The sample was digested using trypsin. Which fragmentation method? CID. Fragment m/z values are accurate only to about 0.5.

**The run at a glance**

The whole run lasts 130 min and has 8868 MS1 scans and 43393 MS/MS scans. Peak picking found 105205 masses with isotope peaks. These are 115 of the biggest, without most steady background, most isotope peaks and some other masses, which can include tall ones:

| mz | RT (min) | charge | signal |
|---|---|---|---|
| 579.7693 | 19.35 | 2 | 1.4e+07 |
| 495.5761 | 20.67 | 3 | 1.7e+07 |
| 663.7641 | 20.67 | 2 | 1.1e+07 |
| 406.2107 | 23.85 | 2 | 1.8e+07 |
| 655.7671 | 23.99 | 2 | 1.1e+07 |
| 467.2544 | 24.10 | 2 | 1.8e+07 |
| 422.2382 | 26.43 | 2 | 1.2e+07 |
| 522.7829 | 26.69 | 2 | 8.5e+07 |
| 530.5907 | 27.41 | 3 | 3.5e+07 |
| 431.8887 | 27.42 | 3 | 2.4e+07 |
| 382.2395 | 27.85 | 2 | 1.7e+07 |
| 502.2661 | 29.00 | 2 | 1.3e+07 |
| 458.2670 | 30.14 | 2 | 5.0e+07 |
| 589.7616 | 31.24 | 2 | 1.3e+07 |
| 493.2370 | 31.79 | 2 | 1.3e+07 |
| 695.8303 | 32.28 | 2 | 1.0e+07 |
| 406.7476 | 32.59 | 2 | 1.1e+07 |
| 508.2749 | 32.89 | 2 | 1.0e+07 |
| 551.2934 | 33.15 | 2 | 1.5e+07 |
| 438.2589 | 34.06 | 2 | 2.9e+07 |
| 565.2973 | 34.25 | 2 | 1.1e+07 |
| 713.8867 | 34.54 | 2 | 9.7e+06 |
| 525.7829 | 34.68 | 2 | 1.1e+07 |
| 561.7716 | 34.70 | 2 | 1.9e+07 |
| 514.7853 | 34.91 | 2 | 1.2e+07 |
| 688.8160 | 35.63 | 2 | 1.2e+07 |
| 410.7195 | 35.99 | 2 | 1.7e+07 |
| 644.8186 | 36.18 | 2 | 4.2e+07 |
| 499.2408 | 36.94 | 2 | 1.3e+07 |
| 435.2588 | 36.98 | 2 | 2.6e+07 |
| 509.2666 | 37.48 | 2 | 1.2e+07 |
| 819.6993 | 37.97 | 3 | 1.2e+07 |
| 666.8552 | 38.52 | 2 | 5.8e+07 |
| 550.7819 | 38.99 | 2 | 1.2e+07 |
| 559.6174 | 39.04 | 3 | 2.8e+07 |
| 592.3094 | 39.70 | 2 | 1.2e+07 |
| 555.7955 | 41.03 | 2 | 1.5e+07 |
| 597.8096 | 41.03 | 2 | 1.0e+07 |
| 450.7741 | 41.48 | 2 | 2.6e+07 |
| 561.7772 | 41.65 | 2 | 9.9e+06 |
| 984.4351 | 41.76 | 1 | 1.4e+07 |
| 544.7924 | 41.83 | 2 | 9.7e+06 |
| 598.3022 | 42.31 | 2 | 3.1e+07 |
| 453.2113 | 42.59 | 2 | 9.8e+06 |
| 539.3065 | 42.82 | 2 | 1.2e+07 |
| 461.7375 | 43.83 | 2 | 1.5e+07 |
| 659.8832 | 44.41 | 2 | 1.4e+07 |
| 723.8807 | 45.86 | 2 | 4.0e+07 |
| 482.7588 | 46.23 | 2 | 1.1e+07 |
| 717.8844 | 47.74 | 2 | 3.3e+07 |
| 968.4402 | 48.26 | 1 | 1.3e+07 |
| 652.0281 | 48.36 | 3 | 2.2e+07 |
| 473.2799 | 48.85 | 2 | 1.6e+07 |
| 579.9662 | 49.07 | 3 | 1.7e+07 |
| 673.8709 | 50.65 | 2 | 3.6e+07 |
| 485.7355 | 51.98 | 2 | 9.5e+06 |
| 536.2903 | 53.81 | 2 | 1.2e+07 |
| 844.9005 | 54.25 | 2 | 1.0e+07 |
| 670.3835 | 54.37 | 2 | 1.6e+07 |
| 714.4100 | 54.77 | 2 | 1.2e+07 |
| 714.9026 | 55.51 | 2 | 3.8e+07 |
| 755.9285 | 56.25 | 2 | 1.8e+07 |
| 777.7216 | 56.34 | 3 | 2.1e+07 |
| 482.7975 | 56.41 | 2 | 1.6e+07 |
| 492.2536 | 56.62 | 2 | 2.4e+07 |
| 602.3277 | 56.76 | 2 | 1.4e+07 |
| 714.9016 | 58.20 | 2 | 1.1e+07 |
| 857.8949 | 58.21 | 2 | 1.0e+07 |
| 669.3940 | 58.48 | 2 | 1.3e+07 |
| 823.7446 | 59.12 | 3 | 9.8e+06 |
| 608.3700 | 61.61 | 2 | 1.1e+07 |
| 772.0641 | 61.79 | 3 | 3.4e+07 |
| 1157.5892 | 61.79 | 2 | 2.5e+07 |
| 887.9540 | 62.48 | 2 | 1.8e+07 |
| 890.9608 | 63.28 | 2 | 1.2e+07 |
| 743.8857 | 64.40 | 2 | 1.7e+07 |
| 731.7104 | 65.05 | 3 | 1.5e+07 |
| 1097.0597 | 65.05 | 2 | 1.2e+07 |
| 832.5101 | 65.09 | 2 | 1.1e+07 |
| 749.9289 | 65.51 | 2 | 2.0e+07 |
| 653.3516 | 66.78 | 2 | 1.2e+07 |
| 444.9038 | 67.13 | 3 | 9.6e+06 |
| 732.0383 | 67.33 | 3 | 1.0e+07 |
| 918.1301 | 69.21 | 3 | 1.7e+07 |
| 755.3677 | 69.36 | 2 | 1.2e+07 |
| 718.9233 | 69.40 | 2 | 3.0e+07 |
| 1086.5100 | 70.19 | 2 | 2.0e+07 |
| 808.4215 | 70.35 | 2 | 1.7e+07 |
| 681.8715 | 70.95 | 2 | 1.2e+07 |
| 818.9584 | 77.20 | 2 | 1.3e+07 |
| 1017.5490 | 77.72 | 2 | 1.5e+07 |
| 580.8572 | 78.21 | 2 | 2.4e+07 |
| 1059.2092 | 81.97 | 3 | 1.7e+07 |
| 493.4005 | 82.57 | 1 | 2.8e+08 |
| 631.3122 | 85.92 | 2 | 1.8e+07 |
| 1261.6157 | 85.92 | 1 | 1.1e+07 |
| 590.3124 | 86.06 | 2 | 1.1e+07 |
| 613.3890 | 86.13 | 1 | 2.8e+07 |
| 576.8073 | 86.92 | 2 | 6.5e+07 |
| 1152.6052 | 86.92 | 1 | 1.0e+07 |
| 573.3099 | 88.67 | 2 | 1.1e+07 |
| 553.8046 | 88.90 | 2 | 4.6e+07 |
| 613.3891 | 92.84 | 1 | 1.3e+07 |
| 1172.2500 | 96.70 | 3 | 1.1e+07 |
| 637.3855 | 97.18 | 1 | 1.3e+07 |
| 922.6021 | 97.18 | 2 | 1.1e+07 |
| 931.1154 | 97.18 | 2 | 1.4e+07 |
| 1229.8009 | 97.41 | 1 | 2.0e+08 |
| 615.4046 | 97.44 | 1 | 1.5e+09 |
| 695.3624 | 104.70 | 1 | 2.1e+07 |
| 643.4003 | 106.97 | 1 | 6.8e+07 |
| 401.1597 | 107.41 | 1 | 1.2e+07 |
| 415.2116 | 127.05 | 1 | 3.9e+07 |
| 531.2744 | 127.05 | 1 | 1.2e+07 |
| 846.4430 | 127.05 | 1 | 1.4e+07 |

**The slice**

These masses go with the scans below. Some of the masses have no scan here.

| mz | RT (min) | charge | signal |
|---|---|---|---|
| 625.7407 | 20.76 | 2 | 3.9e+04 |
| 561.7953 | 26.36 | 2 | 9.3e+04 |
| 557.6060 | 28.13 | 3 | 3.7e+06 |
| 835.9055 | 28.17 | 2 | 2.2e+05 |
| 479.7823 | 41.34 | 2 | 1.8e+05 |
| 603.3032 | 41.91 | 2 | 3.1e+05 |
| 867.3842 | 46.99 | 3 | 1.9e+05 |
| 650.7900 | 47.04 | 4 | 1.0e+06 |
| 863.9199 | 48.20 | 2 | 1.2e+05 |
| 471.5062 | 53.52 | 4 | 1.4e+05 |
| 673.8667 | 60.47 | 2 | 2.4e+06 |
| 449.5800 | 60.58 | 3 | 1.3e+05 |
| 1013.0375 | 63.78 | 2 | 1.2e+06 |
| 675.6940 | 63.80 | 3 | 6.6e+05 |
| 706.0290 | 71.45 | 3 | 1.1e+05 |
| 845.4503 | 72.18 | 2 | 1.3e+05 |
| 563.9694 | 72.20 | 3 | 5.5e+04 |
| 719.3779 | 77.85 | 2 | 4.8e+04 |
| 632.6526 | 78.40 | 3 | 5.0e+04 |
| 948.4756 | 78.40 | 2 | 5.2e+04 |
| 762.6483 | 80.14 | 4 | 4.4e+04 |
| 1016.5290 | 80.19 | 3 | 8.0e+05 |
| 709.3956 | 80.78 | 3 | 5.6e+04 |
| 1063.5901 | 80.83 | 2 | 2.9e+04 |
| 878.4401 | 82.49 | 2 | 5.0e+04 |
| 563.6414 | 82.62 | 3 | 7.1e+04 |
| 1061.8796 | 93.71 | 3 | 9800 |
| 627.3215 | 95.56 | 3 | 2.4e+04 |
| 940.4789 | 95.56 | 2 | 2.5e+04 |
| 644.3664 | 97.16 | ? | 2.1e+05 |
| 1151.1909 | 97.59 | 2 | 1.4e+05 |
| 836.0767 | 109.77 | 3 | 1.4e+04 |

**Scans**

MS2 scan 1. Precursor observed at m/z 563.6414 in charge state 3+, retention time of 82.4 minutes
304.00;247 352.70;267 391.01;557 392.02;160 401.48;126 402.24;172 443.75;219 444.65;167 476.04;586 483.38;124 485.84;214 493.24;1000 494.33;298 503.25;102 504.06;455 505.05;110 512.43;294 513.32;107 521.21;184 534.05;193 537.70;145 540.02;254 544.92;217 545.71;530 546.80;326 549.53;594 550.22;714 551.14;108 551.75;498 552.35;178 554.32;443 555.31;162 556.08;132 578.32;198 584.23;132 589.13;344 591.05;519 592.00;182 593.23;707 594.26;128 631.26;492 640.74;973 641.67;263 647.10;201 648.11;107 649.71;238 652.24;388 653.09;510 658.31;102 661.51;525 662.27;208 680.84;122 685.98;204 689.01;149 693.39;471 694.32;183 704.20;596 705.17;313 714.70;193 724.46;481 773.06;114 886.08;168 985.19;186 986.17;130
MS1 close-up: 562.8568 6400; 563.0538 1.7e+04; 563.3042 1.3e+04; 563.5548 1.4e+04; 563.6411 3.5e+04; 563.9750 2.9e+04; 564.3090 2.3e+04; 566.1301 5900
Candidate: IQSSLEDLVISLSER, 0.99
Explained peaks:
y2 304.00
y3 391.01
y4 504.06
y5 591.05
y6 704.20
y6²⁺ 352.70
y7²⁺ 402.24
y12²⁺ 680.84
y13²⁺ 724.46
b6 658.31
b7 773.06
b8²⁺ 443.75
b9 985.19
b9²⁺ 493.24
b10²⁺ 550.22
b11²⁺ 593.23
b12²⁺ 649.71
b13²⁺ 693.39
b12-H2O²⁺ 640.74
y3 M+1 392.02
y4 M+1 505.05
y5 M+1 592.00
y6 M+1 705.17
b9 M+1 986.17

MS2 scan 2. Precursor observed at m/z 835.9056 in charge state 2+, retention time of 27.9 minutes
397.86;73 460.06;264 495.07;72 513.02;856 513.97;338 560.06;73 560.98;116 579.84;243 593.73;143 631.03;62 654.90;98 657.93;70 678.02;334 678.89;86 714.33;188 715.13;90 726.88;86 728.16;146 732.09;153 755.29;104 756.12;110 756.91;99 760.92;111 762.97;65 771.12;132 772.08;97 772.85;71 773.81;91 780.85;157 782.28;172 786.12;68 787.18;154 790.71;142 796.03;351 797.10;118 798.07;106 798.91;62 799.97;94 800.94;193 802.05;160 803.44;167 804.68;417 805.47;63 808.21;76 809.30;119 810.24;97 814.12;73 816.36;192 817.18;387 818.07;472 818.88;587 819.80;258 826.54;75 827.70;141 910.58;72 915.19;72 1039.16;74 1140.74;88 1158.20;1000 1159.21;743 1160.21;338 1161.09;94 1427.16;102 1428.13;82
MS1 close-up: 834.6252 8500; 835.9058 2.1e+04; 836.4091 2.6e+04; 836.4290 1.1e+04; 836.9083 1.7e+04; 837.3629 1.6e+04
Candidate: TPQADPPPEDEHIPK, 0.90
Explained peaks:
y10 1158.20
y10²⁺ 579.84
b4 397.86
b5 513.02
b13²⁺ 714.33
b14²⁺ 762.97
b5-H2O 495.07
b8-H2O 786.12
b8-NH3 787.18
b9-H2O 915.19
b5 M+1 513.97
y10 M+1 1159.21

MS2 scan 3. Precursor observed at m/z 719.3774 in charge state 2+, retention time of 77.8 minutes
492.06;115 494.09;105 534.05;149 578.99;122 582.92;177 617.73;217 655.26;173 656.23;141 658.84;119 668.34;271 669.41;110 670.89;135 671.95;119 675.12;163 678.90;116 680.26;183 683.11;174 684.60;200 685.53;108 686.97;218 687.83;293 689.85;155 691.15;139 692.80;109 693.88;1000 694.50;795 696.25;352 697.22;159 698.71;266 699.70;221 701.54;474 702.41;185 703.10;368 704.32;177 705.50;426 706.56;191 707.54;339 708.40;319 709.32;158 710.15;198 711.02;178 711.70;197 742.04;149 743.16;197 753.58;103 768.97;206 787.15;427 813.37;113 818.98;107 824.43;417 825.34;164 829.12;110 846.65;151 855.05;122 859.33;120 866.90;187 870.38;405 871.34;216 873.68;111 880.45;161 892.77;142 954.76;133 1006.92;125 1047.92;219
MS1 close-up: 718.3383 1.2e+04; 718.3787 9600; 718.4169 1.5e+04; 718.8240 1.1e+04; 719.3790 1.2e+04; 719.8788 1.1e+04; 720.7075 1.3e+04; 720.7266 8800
Candidate: [Acetyl]-GQQNLIYSFVAR, 0.50
Explained peaks:
b6 696.25
b7 859.33
b6 M+1 697.22

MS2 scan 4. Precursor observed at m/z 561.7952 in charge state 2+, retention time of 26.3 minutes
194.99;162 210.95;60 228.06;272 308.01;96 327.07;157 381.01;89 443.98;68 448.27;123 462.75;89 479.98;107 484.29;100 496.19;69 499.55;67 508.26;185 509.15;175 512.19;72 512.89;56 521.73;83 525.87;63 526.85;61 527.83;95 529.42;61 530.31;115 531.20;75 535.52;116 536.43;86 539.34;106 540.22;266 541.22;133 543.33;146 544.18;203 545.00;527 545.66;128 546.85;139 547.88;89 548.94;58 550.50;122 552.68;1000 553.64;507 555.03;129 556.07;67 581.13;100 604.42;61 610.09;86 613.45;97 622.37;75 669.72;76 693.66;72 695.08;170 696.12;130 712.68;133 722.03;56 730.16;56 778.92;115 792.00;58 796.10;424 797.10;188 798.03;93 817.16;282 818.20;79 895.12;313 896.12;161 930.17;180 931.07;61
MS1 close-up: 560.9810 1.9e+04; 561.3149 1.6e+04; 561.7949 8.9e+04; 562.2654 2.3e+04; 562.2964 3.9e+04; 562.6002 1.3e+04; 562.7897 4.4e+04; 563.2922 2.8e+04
Candidate: LNVTNTVM[Oxidation]SK, 0.99
Explained peaks:
y3 381.01
y4 479.98
y5 581.13
y6 695.08
y7 796.10
y8 895.12
y8²⁺ 448.27
b2 228.06
b3 327.07
b2-NH3 210.95
precursor-H2O²⁺ 552.68
y7 M+1 797.10
y8 M+1 896.12

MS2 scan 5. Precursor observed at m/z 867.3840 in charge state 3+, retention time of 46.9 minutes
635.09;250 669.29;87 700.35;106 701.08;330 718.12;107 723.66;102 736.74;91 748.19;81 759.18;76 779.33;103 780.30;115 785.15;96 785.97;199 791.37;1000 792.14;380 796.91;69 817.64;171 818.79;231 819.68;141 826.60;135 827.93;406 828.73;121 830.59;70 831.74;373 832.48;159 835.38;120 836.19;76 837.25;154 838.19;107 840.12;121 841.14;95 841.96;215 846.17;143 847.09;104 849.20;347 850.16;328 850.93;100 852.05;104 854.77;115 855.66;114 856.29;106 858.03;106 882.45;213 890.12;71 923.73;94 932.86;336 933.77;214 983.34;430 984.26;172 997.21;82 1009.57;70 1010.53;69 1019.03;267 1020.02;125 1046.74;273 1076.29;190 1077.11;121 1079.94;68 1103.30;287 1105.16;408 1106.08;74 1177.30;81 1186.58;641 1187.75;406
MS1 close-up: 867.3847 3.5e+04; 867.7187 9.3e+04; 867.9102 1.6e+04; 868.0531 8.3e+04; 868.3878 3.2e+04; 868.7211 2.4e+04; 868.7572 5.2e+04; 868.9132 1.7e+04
Candidate: VEYGDATTTM[Oxidation]DPADAHSISHYFR, 0.99
Explained peaks:
y12²⁺ 701.08
y14²⁺ 831.74
y15²⁺ 882.45
y16²⁺ 932.86
y17²⁺ 983.34
y18²⁺ 1019.03
y20²⁺ 1105.16
y21²⁺ 1186.58
y21³⁺ 791.37
b17²⁺ 890.12
b8 or b16-H2O²⁺ 837.25

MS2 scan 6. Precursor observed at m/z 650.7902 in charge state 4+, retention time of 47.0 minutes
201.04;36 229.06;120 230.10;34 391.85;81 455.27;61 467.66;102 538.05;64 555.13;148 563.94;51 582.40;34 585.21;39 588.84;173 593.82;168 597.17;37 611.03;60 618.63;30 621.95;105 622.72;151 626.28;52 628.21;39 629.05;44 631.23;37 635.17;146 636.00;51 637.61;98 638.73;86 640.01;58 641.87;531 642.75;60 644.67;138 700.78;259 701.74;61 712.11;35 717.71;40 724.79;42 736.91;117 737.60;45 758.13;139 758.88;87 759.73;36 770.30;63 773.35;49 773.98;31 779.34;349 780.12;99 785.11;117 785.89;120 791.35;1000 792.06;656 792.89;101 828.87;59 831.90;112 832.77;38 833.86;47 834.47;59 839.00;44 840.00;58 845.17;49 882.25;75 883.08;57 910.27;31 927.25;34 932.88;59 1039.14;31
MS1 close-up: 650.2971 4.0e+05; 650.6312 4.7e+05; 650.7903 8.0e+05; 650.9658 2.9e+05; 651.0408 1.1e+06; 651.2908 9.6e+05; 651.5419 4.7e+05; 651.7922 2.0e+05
The same neutral mass as scan 5, at another charge and at about the same time. The peaks in common include that scan's y12²⁺, y14²⁺, y15²⁺, y16²⁺ and y21³⁺.
Candidate: VEYGDATTTM[Oxidation]DPADAHSISHYFR, 0.99
Explained peaks:
y12²⁺ 700.78
y12³⁺ 467.66
y13²⁺ 758.13
y14²⁺ 831.90
y14³⁺ 555.13
y15²⁺ 882.25
y15³⁺ 588.84
y16²⁺ 932.88
y21³⁺ 791.35
b2 229.06
b6 635.17
a2 201.04
b6 M+1 636.00

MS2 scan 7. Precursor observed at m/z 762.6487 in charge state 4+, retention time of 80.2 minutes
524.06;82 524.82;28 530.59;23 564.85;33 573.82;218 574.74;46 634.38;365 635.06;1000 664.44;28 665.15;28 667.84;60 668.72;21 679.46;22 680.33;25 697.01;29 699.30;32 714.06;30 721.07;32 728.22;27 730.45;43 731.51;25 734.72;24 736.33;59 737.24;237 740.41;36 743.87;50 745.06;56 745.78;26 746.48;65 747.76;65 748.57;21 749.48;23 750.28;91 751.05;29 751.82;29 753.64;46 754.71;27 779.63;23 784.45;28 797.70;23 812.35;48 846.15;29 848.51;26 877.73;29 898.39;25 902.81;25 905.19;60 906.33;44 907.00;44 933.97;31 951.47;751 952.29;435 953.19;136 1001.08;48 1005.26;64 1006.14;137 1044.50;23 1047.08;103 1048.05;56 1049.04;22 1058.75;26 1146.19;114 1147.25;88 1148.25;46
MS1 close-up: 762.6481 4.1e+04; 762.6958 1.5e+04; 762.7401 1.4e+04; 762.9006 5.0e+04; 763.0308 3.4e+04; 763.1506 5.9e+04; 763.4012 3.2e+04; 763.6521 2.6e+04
Candidate: YAAITQDNGLVPIVEPEILLDGDHGIER, 0.55
Explained peaks:
y8 898.39
y17²⁺ 951.47
y17³⁺ 635.06
b11²⁺ 573.82

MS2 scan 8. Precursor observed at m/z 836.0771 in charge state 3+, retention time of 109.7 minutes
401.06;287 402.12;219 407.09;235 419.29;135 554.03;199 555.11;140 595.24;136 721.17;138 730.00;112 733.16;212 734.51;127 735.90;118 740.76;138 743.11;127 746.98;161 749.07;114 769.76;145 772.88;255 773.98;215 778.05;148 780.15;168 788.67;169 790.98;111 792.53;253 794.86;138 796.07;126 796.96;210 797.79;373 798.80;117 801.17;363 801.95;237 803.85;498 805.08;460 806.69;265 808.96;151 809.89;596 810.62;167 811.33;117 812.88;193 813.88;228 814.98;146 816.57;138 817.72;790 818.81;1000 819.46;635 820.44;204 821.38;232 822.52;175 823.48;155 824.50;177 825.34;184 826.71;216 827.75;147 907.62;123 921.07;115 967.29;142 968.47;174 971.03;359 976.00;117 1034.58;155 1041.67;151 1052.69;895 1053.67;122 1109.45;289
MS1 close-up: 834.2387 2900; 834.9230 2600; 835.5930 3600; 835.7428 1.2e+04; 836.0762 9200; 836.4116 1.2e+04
Candidate: no confident match

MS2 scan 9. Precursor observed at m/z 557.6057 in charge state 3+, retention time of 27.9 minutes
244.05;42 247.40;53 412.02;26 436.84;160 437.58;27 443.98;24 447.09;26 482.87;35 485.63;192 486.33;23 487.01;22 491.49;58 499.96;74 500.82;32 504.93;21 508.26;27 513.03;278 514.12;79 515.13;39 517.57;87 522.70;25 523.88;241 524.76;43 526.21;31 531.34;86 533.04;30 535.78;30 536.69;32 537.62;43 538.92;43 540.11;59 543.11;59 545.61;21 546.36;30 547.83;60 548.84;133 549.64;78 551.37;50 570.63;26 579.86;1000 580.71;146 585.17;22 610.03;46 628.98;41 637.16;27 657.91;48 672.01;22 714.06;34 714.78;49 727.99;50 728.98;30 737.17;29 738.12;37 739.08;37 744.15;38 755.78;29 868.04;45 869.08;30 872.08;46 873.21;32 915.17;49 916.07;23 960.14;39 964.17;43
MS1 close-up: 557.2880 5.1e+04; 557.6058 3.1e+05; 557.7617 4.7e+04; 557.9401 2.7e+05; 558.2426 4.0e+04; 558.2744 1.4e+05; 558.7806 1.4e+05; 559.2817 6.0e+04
Candidate: TPQADPPPEDEHIPK, 0.99
Explained peaks:
y9²⁺ 531.34
y10²⁺ 579.86
y14³⁺ 523.88
b5 513.03
y13-H2O³⁺ 485.63
b5 M+1 514.12

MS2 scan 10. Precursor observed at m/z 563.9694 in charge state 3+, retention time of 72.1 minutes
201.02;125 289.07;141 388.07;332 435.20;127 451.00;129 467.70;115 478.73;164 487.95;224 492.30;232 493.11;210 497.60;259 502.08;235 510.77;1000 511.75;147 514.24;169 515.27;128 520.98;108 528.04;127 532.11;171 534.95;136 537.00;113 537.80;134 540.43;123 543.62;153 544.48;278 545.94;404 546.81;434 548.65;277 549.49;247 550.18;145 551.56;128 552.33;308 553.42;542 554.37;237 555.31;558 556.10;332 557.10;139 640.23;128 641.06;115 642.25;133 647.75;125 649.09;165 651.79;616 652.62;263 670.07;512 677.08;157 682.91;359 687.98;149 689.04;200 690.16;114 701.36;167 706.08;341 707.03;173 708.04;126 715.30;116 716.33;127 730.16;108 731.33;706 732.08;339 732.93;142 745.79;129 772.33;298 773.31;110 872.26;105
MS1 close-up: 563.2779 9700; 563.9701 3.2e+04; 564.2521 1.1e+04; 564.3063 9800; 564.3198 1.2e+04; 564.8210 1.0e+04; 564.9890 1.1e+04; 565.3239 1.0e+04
Candidate: LNSELLSNLGNFVNR, 0.99
Explained peaks:
y2 289.07
y3 388.07
y4 534.95
y5 649.09
y6 706.08
y9²⁺ 510.77
y13²⁺ 732.08
b6 670.07
b10²⁺ 520.98
b12²⁺ 651.79
b13²⁺ 701.36
y6 M+1 707.03

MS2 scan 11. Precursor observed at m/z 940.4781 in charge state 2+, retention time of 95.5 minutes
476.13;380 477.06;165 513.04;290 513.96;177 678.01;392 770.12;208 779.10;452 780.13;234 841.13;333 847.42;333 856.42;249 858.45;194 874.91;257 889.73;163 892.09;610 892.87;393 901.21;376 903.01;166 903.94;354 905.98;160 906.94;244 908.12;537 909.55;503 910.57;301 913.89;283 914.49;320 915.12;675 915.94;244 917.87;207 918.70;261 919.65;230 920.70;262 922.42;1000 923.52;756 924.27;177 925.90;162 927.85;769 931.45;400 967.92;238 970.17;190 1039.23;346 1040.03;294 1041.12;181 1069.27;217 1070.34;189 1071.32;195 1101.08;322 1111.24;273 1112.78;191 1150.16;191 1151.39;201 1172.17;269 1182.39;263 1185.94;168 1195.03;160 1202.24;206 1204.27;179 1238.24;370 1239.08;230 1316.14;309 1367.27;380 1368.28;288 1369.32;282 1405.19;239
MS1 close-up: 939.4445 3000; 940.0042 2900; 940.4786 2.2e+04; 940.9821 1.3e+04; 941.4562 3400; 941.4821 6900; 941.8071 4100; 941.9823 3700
Candidate: DAINVEQAFLTMASEIK, 0.99
Explained peaks:
y4 476.13
y6 678.01
y7 779.10
y8 892.09
y9 1039.23
y11 1238.24
y12 1367.27
y15²⁺ 847.42
b5 513.04
b7 770.12
b8 841.13
b10 1101.08
b11 1202.24
b9-H2O 970.17
precursor-H2O²⁺ 931.45
y4 M+1 477.06
y7 M+1 780.13
y11 M+1 1239.08
y12 M+1 1368.28

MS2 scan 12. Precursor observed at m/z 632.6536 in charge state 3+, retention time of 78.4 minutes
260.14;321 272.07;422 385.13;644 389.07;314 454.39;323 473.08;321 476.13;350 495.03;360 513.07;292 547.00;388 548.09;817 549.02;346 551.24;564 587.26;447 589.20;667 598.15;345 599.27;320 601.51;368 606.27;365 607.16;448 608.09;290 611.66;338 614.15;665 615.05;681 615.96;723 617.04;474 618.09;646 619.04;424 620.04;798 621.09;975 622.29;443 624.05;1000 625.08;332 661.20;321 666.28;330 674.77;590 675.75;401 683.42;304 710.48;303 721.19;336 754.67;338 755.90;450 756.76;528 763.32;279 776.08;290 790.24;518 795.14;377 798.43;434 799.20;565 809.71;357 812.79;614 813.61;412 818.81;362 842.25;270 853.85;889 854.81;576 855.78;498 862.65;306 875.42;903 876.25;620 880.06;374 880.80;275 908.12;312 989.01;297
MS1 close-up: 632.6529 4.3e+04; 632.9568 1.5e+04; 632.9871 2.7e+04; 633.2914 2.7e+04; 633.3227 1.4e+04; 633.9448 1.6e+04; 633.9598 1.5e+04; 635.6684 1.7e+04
Candidate: DAINVEQAFLTM[Oxidation]ASEIK, 0.99
Explained peaks:
y2 260.14
y3 389.07
y4 476.13
y14²⁺ 799.20
b5 513.07
b9²⁺ 495.03
b10²⁺ 551.24
b14²⁺ 754.67
b15²⁺ 818.81
b16²⁺ 875.42
a3 272.07

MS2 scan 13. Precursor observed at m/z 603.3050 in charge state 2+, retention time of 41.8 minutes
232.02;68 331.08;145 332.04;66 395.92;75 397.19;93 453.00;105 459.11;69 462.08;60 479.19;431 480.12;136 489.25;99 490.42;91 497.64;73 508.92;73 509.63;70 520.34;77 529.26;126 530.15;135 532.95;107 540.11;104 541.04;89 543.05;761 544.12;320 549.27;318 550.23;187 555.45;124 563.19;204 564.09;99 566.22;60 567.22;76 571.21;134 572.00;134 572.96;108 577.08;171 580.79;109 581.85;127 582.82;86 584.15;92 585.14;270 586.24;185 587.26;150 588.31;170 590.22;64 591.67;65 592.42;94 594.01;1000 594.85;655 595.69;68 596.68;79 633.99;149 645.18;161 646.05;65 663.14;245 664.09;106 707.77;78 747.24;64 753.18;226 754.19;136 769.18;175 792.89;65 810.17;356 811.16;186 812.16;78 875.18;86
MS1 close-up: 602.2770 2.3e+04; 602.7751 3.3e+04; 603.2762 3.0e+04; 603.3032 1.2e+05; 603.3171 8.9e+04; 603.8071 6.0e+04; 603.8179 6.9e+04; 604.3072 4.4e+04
Candidate: FTM[Oxidation]GPIPDVGR, 0.99
Explained peaks:
y2 232.02
y3 331.08
y5 543.05
y7 753.18
y8 810.17
y9²⁺ 479.19
b3 395.92
b4 453.00
b6 663.14
b8 875.18
b6-H2O 645.18
precursor-H2O²⁺ 594.01
y5 M+1 544.12
b6-H2O M+1 646.05
b6 M+1 664.09
y7 M+1 754.19
y8 M+1 811.16

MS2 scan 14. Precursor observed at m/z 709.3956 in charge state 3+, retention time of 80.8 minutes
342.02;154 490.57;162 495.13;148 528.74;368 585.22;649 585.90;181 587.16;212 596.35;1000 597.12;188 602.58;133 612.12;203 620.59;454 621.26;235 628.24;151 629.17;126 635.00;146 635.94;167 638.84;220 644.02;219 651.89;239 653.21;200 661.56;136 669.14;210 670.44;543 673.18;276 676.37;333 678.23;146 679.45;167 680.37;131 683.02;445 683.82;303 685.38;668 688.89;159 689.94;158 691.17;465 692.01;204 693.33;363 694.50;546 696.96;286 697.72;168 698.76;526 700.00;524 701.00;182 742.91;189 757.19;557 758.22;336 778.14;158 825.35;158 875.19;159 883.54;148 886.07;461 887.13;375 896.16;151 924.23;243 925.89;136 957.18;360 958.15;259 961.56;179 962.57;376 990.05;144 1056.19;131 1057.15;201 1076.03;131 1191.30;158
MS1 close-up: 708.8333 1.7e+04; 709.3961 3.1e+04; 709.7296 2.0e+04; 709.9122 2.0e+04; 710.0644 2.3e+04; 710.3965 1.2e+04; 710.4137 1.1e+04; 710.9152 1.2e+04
Candidate: TAQVSASLQAVLAEPETLIGK, 0.90
Explained peaks:
y7 757.19
b11 1056.19
b11²⁺ 528.74
b14²⁺ 685.38
y11²⁺ or b12²⁺ 585.22
y12²⁺ or b13²⁺ 620.59
y8 or b9 886.07
y9 or b10 957.18

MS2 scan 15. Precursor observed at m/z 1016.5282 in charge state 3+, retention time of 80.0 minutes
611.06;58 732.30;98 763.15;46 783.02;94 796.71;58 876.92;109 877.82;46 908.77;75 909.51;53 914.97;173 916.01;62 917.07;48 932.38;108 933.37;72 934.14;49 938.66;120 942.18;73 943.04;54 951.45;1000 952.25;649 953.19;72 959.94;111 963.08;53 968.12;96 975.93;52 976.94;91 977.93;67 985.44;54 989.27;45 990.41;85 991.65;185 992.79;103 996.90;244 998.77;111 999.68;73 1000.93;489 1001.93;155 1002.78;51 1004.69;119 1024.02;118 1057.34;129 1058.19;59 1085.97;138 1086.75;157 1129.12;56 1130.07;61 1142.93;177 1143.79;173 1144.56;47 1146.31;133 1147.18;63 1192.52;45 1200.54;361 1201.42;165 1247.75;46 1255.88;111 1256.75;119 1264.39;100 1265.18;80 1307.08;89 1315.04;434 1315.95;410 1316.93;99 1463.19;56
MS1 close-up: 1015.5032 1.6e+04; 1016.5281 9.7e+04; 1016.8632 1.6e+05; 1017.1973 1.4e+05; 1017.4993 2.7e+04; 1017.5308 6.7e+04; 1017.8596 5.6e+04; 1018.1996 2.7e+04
Candidate: YAAITQDNGLVPIVEPEILLDGDHGIER, 0.90
Explained peaks:
y13²⁺ 732.30
y17²⁺ 951.45
y18²⁺ 1000.93
y20²⁺ 1085.97
y21²⁺ 1142.93
y22²⁺ 1200.54
y24²⁺ 1315.04
y25³⁺ 914.97
y26³⁺ 938.66
y23-H2O²⁺ 1255.88

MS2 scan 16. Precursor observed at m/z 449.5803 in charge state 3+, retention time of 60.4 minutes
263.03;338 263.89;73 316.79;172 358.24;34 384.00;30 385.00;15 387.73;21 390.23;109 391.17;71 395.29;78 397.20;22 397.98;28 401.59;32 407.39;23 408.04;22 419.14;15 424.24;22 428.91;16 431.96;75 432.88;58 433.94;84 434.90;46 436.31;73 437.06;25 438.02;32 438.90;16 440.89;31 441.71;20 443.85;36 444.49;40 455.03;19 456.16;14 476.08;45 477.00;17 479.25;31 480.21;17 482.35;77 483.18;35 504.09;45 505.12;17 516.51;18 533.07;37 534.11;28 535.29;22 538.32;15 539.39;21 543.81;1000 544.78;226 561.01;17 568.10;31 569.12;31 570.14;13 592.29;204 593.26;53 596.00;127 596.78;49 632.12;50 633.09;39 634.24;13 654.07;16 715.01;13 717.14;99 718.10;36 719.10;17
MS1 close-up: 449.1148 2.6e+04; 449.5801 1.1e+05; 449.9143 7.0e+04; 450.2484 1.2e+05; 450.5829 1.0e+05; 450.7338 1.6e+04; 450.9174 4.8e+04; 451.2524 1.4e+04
Candidate: GVNIAIM[Oxidation]VGGFPR, 0.99
Explained peaks:
y4 476.08
y5 533.07
y6 632.12
y6²⁺ 316.79
y7²⁺ 390.23
y11²⁺ 596.00
b4 384.00
b6 568.10
y4 M+1 477.00

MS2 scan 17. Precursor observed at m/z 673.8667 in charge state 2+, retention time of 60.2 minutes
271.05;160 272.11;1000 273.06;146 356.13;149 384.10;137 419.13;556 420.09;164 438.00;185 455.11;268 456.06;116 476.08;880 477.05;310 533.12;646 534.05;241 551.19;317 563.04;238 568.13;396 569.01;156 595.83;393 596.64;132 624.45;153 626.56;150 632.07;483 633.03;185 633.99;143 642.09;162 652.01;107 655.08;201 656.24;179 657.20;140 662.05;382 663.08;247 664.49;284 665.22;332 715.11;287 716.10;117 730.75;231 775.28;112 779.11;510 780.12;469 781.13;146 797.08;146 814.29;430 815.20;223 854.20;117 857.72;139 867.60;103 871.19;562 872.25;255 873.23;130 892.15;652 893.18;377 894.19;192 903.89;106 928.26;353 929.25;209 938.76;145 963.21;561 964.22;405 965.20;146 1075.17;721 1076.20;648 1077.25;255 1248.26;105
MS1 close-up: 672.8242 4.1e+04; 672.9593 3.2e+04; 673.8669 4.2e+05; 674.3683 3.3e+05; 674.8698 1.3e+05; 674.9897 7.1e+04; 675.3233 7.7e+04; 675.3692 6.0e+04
Same neutral mass as scan 16, in a different charge state and at about the same time. Shared peaks include scan 16's b4, b6, y4, y5, y6 and y11²⁺.
Candidate: GVNIAIM[Oxidation]VGGFPR, 0.99
Explained peaks:
y2 272.11
y3 419.13
y4 476.08
y5 533.12
y6 632.07
y7 779.11
y8 892.15
y9 963.21
y11²⁺ 595.83
b3 271.05
b4 384.10
b5 455.11
b6 568.13
b7 715.11
b8 814.29
b9 871.19
b10 928.26
b11 1075.17
b5-NH3 438.00
b9-NH3 854.20
a4 356.13
precursor-H2O²⁺ 664.49
y3 M+1 420.09
y4 M+1 477.05
y5 M+1 534.05
b6 M+1 569.01
y6 M+1 633.03
b7 M+1 716.10
b8 M+1 815.20
b9 M+1 872.25
y8 M+1 893.18
b10 M+1 929.25
y9 M+1 964.22

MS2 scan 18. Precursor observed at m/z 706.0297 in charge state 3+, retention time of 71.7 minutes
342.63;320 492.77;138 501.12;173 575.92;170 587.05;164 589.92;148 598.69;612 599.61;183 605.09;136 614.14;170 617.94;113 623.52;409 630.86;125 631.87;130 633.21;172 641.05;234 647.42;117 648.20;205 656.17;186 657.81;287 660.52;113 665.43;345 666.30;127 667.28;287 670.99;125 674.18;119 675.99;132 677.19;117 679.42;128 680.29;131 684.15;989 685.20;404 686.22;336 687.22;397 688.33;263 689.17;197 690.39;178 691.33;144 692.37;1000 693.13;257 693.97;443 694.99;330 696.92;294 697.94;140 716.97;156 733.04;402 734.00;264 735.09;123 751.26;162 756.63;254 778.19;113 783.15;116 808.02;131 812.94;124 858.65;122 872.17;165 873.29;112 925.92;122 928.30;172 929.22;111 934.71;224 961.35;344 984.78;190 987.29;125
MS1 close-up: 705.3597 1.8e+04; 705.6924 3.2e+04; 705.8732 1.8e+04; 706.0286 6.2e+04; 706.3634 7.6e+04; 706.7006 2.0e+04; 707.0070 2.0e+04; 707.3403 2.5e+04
Candidate: GDATM[Oxidation]LQPTLM[Oxidation]AAVPAILDR, 0.90
Explained peaks:
y6 684.15
y6²⁺ 342.63
y13²⁺ 692.37
y15²⁺ 812.94
b12²⁺ 631.87
b14²⁺ 716.97
b13²⁺ or y6-NH3 667.28
y14²⁺ or b15-H2O²⁺ 756.63
y6 M+1 685.20

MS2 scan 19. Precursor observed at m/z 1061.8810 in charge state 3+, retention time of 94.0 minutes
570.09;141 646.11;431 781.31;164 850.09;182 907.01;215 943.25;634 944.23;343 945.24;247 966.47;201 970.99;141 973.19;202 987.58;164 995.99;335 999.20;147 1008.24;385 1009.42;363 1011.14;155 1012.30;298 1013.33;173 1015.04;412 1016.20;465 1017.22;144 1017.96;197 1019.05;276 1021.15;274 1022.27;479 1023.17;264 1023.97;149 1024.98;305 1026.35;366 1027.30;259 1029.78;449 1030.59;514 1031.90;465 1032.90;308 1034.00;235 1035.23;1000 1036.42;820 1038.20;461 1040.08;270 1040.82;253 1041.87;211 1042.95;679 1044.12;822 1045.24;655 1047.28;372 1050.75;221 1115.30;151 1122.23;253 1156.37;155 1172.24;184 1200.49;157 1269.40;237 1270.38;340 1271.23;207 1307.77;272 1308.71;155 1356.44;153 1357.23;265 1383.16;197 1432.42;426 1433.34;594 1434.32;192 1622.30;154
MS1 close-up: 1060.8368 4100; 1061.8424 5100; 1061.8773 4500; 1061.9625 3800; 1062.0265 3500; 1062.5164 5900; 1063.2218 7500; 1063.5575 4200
Candidate: no confident match

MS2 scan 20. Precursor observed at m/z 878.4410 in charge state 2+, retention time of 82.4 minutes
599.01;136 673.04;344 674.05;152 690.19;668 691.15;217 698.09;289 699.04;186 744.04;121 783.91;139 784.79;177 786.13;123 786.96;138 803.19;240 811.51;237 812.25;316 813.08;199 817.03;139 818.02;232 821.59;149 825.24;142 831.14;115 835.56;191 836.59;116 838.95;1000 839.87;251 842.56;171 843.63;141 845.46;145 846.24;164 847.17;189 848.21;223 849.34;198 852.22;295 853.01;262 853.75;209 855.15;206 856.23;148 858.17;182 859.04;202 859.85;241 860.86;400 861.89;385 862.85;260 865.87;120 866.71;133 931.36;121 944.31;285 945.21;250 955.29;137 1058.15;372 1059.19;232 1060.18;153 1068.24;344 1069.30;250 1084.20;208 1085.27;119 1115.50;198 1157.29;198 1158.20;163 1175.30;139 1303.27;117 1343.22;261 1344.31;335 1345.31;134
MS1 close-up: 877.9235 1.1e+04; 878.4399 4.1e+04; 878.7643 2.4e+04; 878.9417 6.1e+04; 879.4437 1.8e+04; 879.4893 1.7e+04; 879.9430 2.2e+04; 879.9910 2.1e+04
Candidate: DPSIWVNPLEFDPAR, 0.90
Explained peaks:
y7 847.17
y8 944.31
y9 1058.15
y10 1157.29
b5 599.01
b6 698.09
b7 812.25
b7 M+1 813.08
y9 M+1 1059.19
y10 M+1 1158.20

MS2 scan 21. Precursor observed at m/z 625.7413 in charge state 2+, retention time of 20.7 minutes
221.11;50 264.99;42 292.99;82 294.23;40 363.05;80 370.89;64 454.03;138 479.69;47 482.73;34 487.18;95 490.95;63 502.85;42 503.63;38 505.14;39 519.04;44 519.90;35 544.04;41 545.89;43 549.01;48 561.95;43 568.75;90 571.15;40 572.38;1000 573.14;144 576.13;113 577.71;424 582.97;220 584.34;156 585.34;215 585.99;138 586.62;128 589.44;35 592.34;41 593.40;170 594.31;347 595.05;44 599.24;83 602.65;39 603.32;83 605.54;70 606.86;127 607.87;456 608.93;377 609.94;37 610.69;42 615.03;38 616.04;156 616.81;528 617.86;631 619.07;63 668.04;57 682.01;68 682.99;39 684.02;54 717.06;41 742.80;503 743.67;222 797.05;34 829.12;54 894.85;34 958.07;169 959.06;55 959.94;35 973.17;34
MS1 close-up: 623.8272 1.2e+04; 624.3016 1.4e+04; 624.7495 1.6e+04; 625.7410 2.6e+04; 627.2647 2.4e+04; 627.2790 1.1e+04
Candidate: YEEM[Oxidation]VEC[Carbamidomethyl]M[Oxidation]K, 0.90
Explained peaks:
y3 454.03
y4 582.97
y5 682.01
y6 829.12
y7 958.07
b2 292.99
b4 568.75
b5 668.04
b6 797.05
a2 264.99
precursor-H2O²⁺ 616.81
y5 M+1 682.99
y7 M+1 959.06

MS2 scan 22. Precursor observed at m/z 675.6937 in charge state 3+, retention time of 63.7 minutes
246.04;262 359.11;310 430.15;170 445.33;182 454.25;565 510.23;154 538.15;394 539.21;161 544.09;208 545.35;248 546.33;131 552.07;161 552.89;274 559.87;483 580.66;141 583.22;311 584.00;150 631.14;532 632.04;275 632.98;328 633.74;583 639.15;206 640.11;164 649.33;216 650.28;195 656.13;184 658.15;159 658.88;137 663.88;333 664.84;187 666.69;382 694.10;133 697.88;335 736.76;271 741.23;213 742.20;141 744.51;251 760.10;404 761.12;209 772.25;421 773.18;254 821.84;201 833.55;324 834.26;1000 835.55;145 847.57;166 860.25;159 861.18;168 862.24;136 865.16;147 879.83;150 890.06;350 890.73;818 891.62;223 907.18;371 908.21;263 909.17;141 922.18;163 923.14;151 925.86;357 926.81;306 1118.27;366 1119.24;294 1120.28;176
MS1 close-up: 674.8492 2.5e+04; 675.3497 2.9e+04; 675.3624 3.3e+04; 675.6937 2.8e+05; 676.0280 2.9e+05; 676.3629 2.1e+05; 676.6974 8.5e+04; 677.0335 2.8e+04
Candidate: VPVLETPEGPVFESNAIAR, 0.99
Explained peaks:
y2 246.04
y3 359.11
y4 430.15
y5 544.09
y6 631.14
y7 760.10
y8 907.18
y8²⁺ 454.25
y10²⁺ 552.07
y11²⁺ 580.66
y13²⁺ 694.10
y14²⁺ 744.51
b5 538.15
b6 639.15
b9 922.18
b11 1118.27
b11²⁺ 559.87
b12²⁺ 633.74
b13²⁺ 697.88
b14²⁺ 741.23
b16²⁺ 834.26
b17²⁺ 890.73
b18²⁺ 925.86
b10²⁺ or a5 510.23
b8 or y16²⁺ 865.16
b5 M+1 539.21
y6 M+1 632.04
y7 M+1 761.12
y8 M+1 908.21
b11 M+1 1119.24

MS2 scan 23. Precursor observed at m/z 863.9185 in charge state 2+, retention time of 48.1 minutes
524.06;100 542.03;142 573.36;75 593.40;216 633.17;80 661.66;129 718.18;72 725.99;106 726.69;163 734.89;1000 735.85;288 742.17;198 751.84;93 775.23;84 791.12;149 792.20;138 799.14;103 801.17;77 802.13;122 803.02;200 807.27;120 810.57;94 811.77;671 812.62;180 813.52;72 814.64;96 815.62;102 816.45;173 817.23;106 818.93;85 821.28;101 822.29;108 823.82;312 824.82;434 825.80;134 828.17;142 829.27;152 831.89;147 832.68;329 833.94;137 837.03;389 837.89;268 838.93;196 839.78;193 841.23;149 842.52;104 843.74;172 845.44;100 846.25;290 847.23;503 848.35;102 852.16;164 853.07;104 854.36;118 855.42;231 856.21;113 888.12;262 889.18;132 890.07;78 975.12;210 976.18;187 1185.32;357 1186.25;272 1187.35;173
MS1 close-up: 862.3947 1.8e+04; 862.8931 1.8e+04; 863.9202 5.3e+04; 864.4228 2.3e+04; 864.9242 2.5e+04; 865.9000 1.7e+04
Candidate: EEPDAPLSPAM[Oxidation]DAVIR, 0.90
Explained peaks:
y7 791.12
y8 888.12
y9 975.12
y11 1185.32
y14²⁺ 734.89
b5 542.03
b5-H2O 524.06
y8 M+1 889.18
y11 M+1 1186.25

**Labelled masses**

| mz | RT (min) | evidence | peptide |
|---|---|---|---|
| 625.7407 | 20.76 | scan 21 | YEEM[Oxidation]VEC[Carbamidomethyl]M[Oxidation]K |
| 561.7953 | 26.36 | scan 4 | LNVTNTVM[Oxidation]SK |
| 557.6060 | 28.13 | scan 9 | TPQADPPPEDEHIPK |
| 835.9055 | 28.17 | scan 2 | TPQADPPPEDEHIPK |
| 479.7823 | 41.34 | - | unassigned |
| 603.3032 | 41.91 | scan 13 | FTM[Oxidation]GPIPDVGR |
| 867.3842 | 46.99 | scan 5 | VEYGDATTTM[Oxidation]DPADAHSISHYFR |
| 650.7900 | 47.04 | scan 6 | VEYGDATTTM[Oxidation]DPADAHSISHYFR |
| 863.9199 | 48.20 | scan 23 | EEPDAPLSPAM[Oxidation]DAVIR |
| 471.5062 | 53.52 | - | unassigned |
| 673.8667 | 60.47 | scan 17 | GVNIAIM[Oxidation]VGGFPR |
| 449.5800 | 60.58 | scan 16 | GVNIAIM[Oxidation]VGGFPR |
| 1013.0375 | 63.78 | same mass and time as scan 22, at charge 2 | VPVLETPEGPVFESNAIAR |
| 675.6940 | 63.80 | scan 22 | VPVLETPEGPVFESNAIAR |
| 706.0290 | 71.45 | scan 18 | GDATM[Oxidation]LQPTLM[Oxidation]AAVPAILDR |
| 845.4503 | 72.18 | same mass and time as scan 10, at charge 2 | LNSELLSNLGNFVNR |
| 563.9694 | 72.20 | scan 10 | LNSELLSNLGNFVNR |
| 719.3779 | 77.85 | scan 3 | [Acetyl]-GQQNLIYSFVAR (only a guess) |
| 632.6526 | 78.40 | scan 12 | DAINVEQAFLTM[Oxidation]ASEIK |
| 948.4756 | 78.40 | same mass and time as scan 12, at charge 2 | DAINVEQAFLTM[Oxidation]ASEIK |
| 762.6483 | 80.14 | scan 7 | YAAITQDNGLVPIVEPEILLDGDHGIER (uncertain) |
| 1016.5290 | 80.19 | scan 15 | YAAITQDNGLVPIVEPEILLDGDHGIER |
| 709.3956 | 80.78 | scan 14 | TAQVSASLQAVLAEPETLIGK |
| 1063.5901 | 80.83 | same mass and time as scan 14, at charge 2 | TAQVSASLQAVLAEPETLIGK |
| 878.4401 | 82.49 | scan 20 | DPSIWVNPLEFDPAR |
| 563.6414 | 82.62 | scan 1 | IQSSLEDLVISLSER |
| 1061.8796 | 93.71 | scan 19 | unassigned |
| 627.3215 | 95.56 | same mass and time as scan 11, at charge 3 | DAINVEQAFLTMASEIK |
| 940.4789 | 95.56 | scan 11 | DAINVEQAFLTMASEIK |
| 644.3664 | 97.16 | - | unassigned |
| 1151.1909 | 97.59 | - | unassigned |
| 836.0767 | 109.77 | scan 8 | unassigned |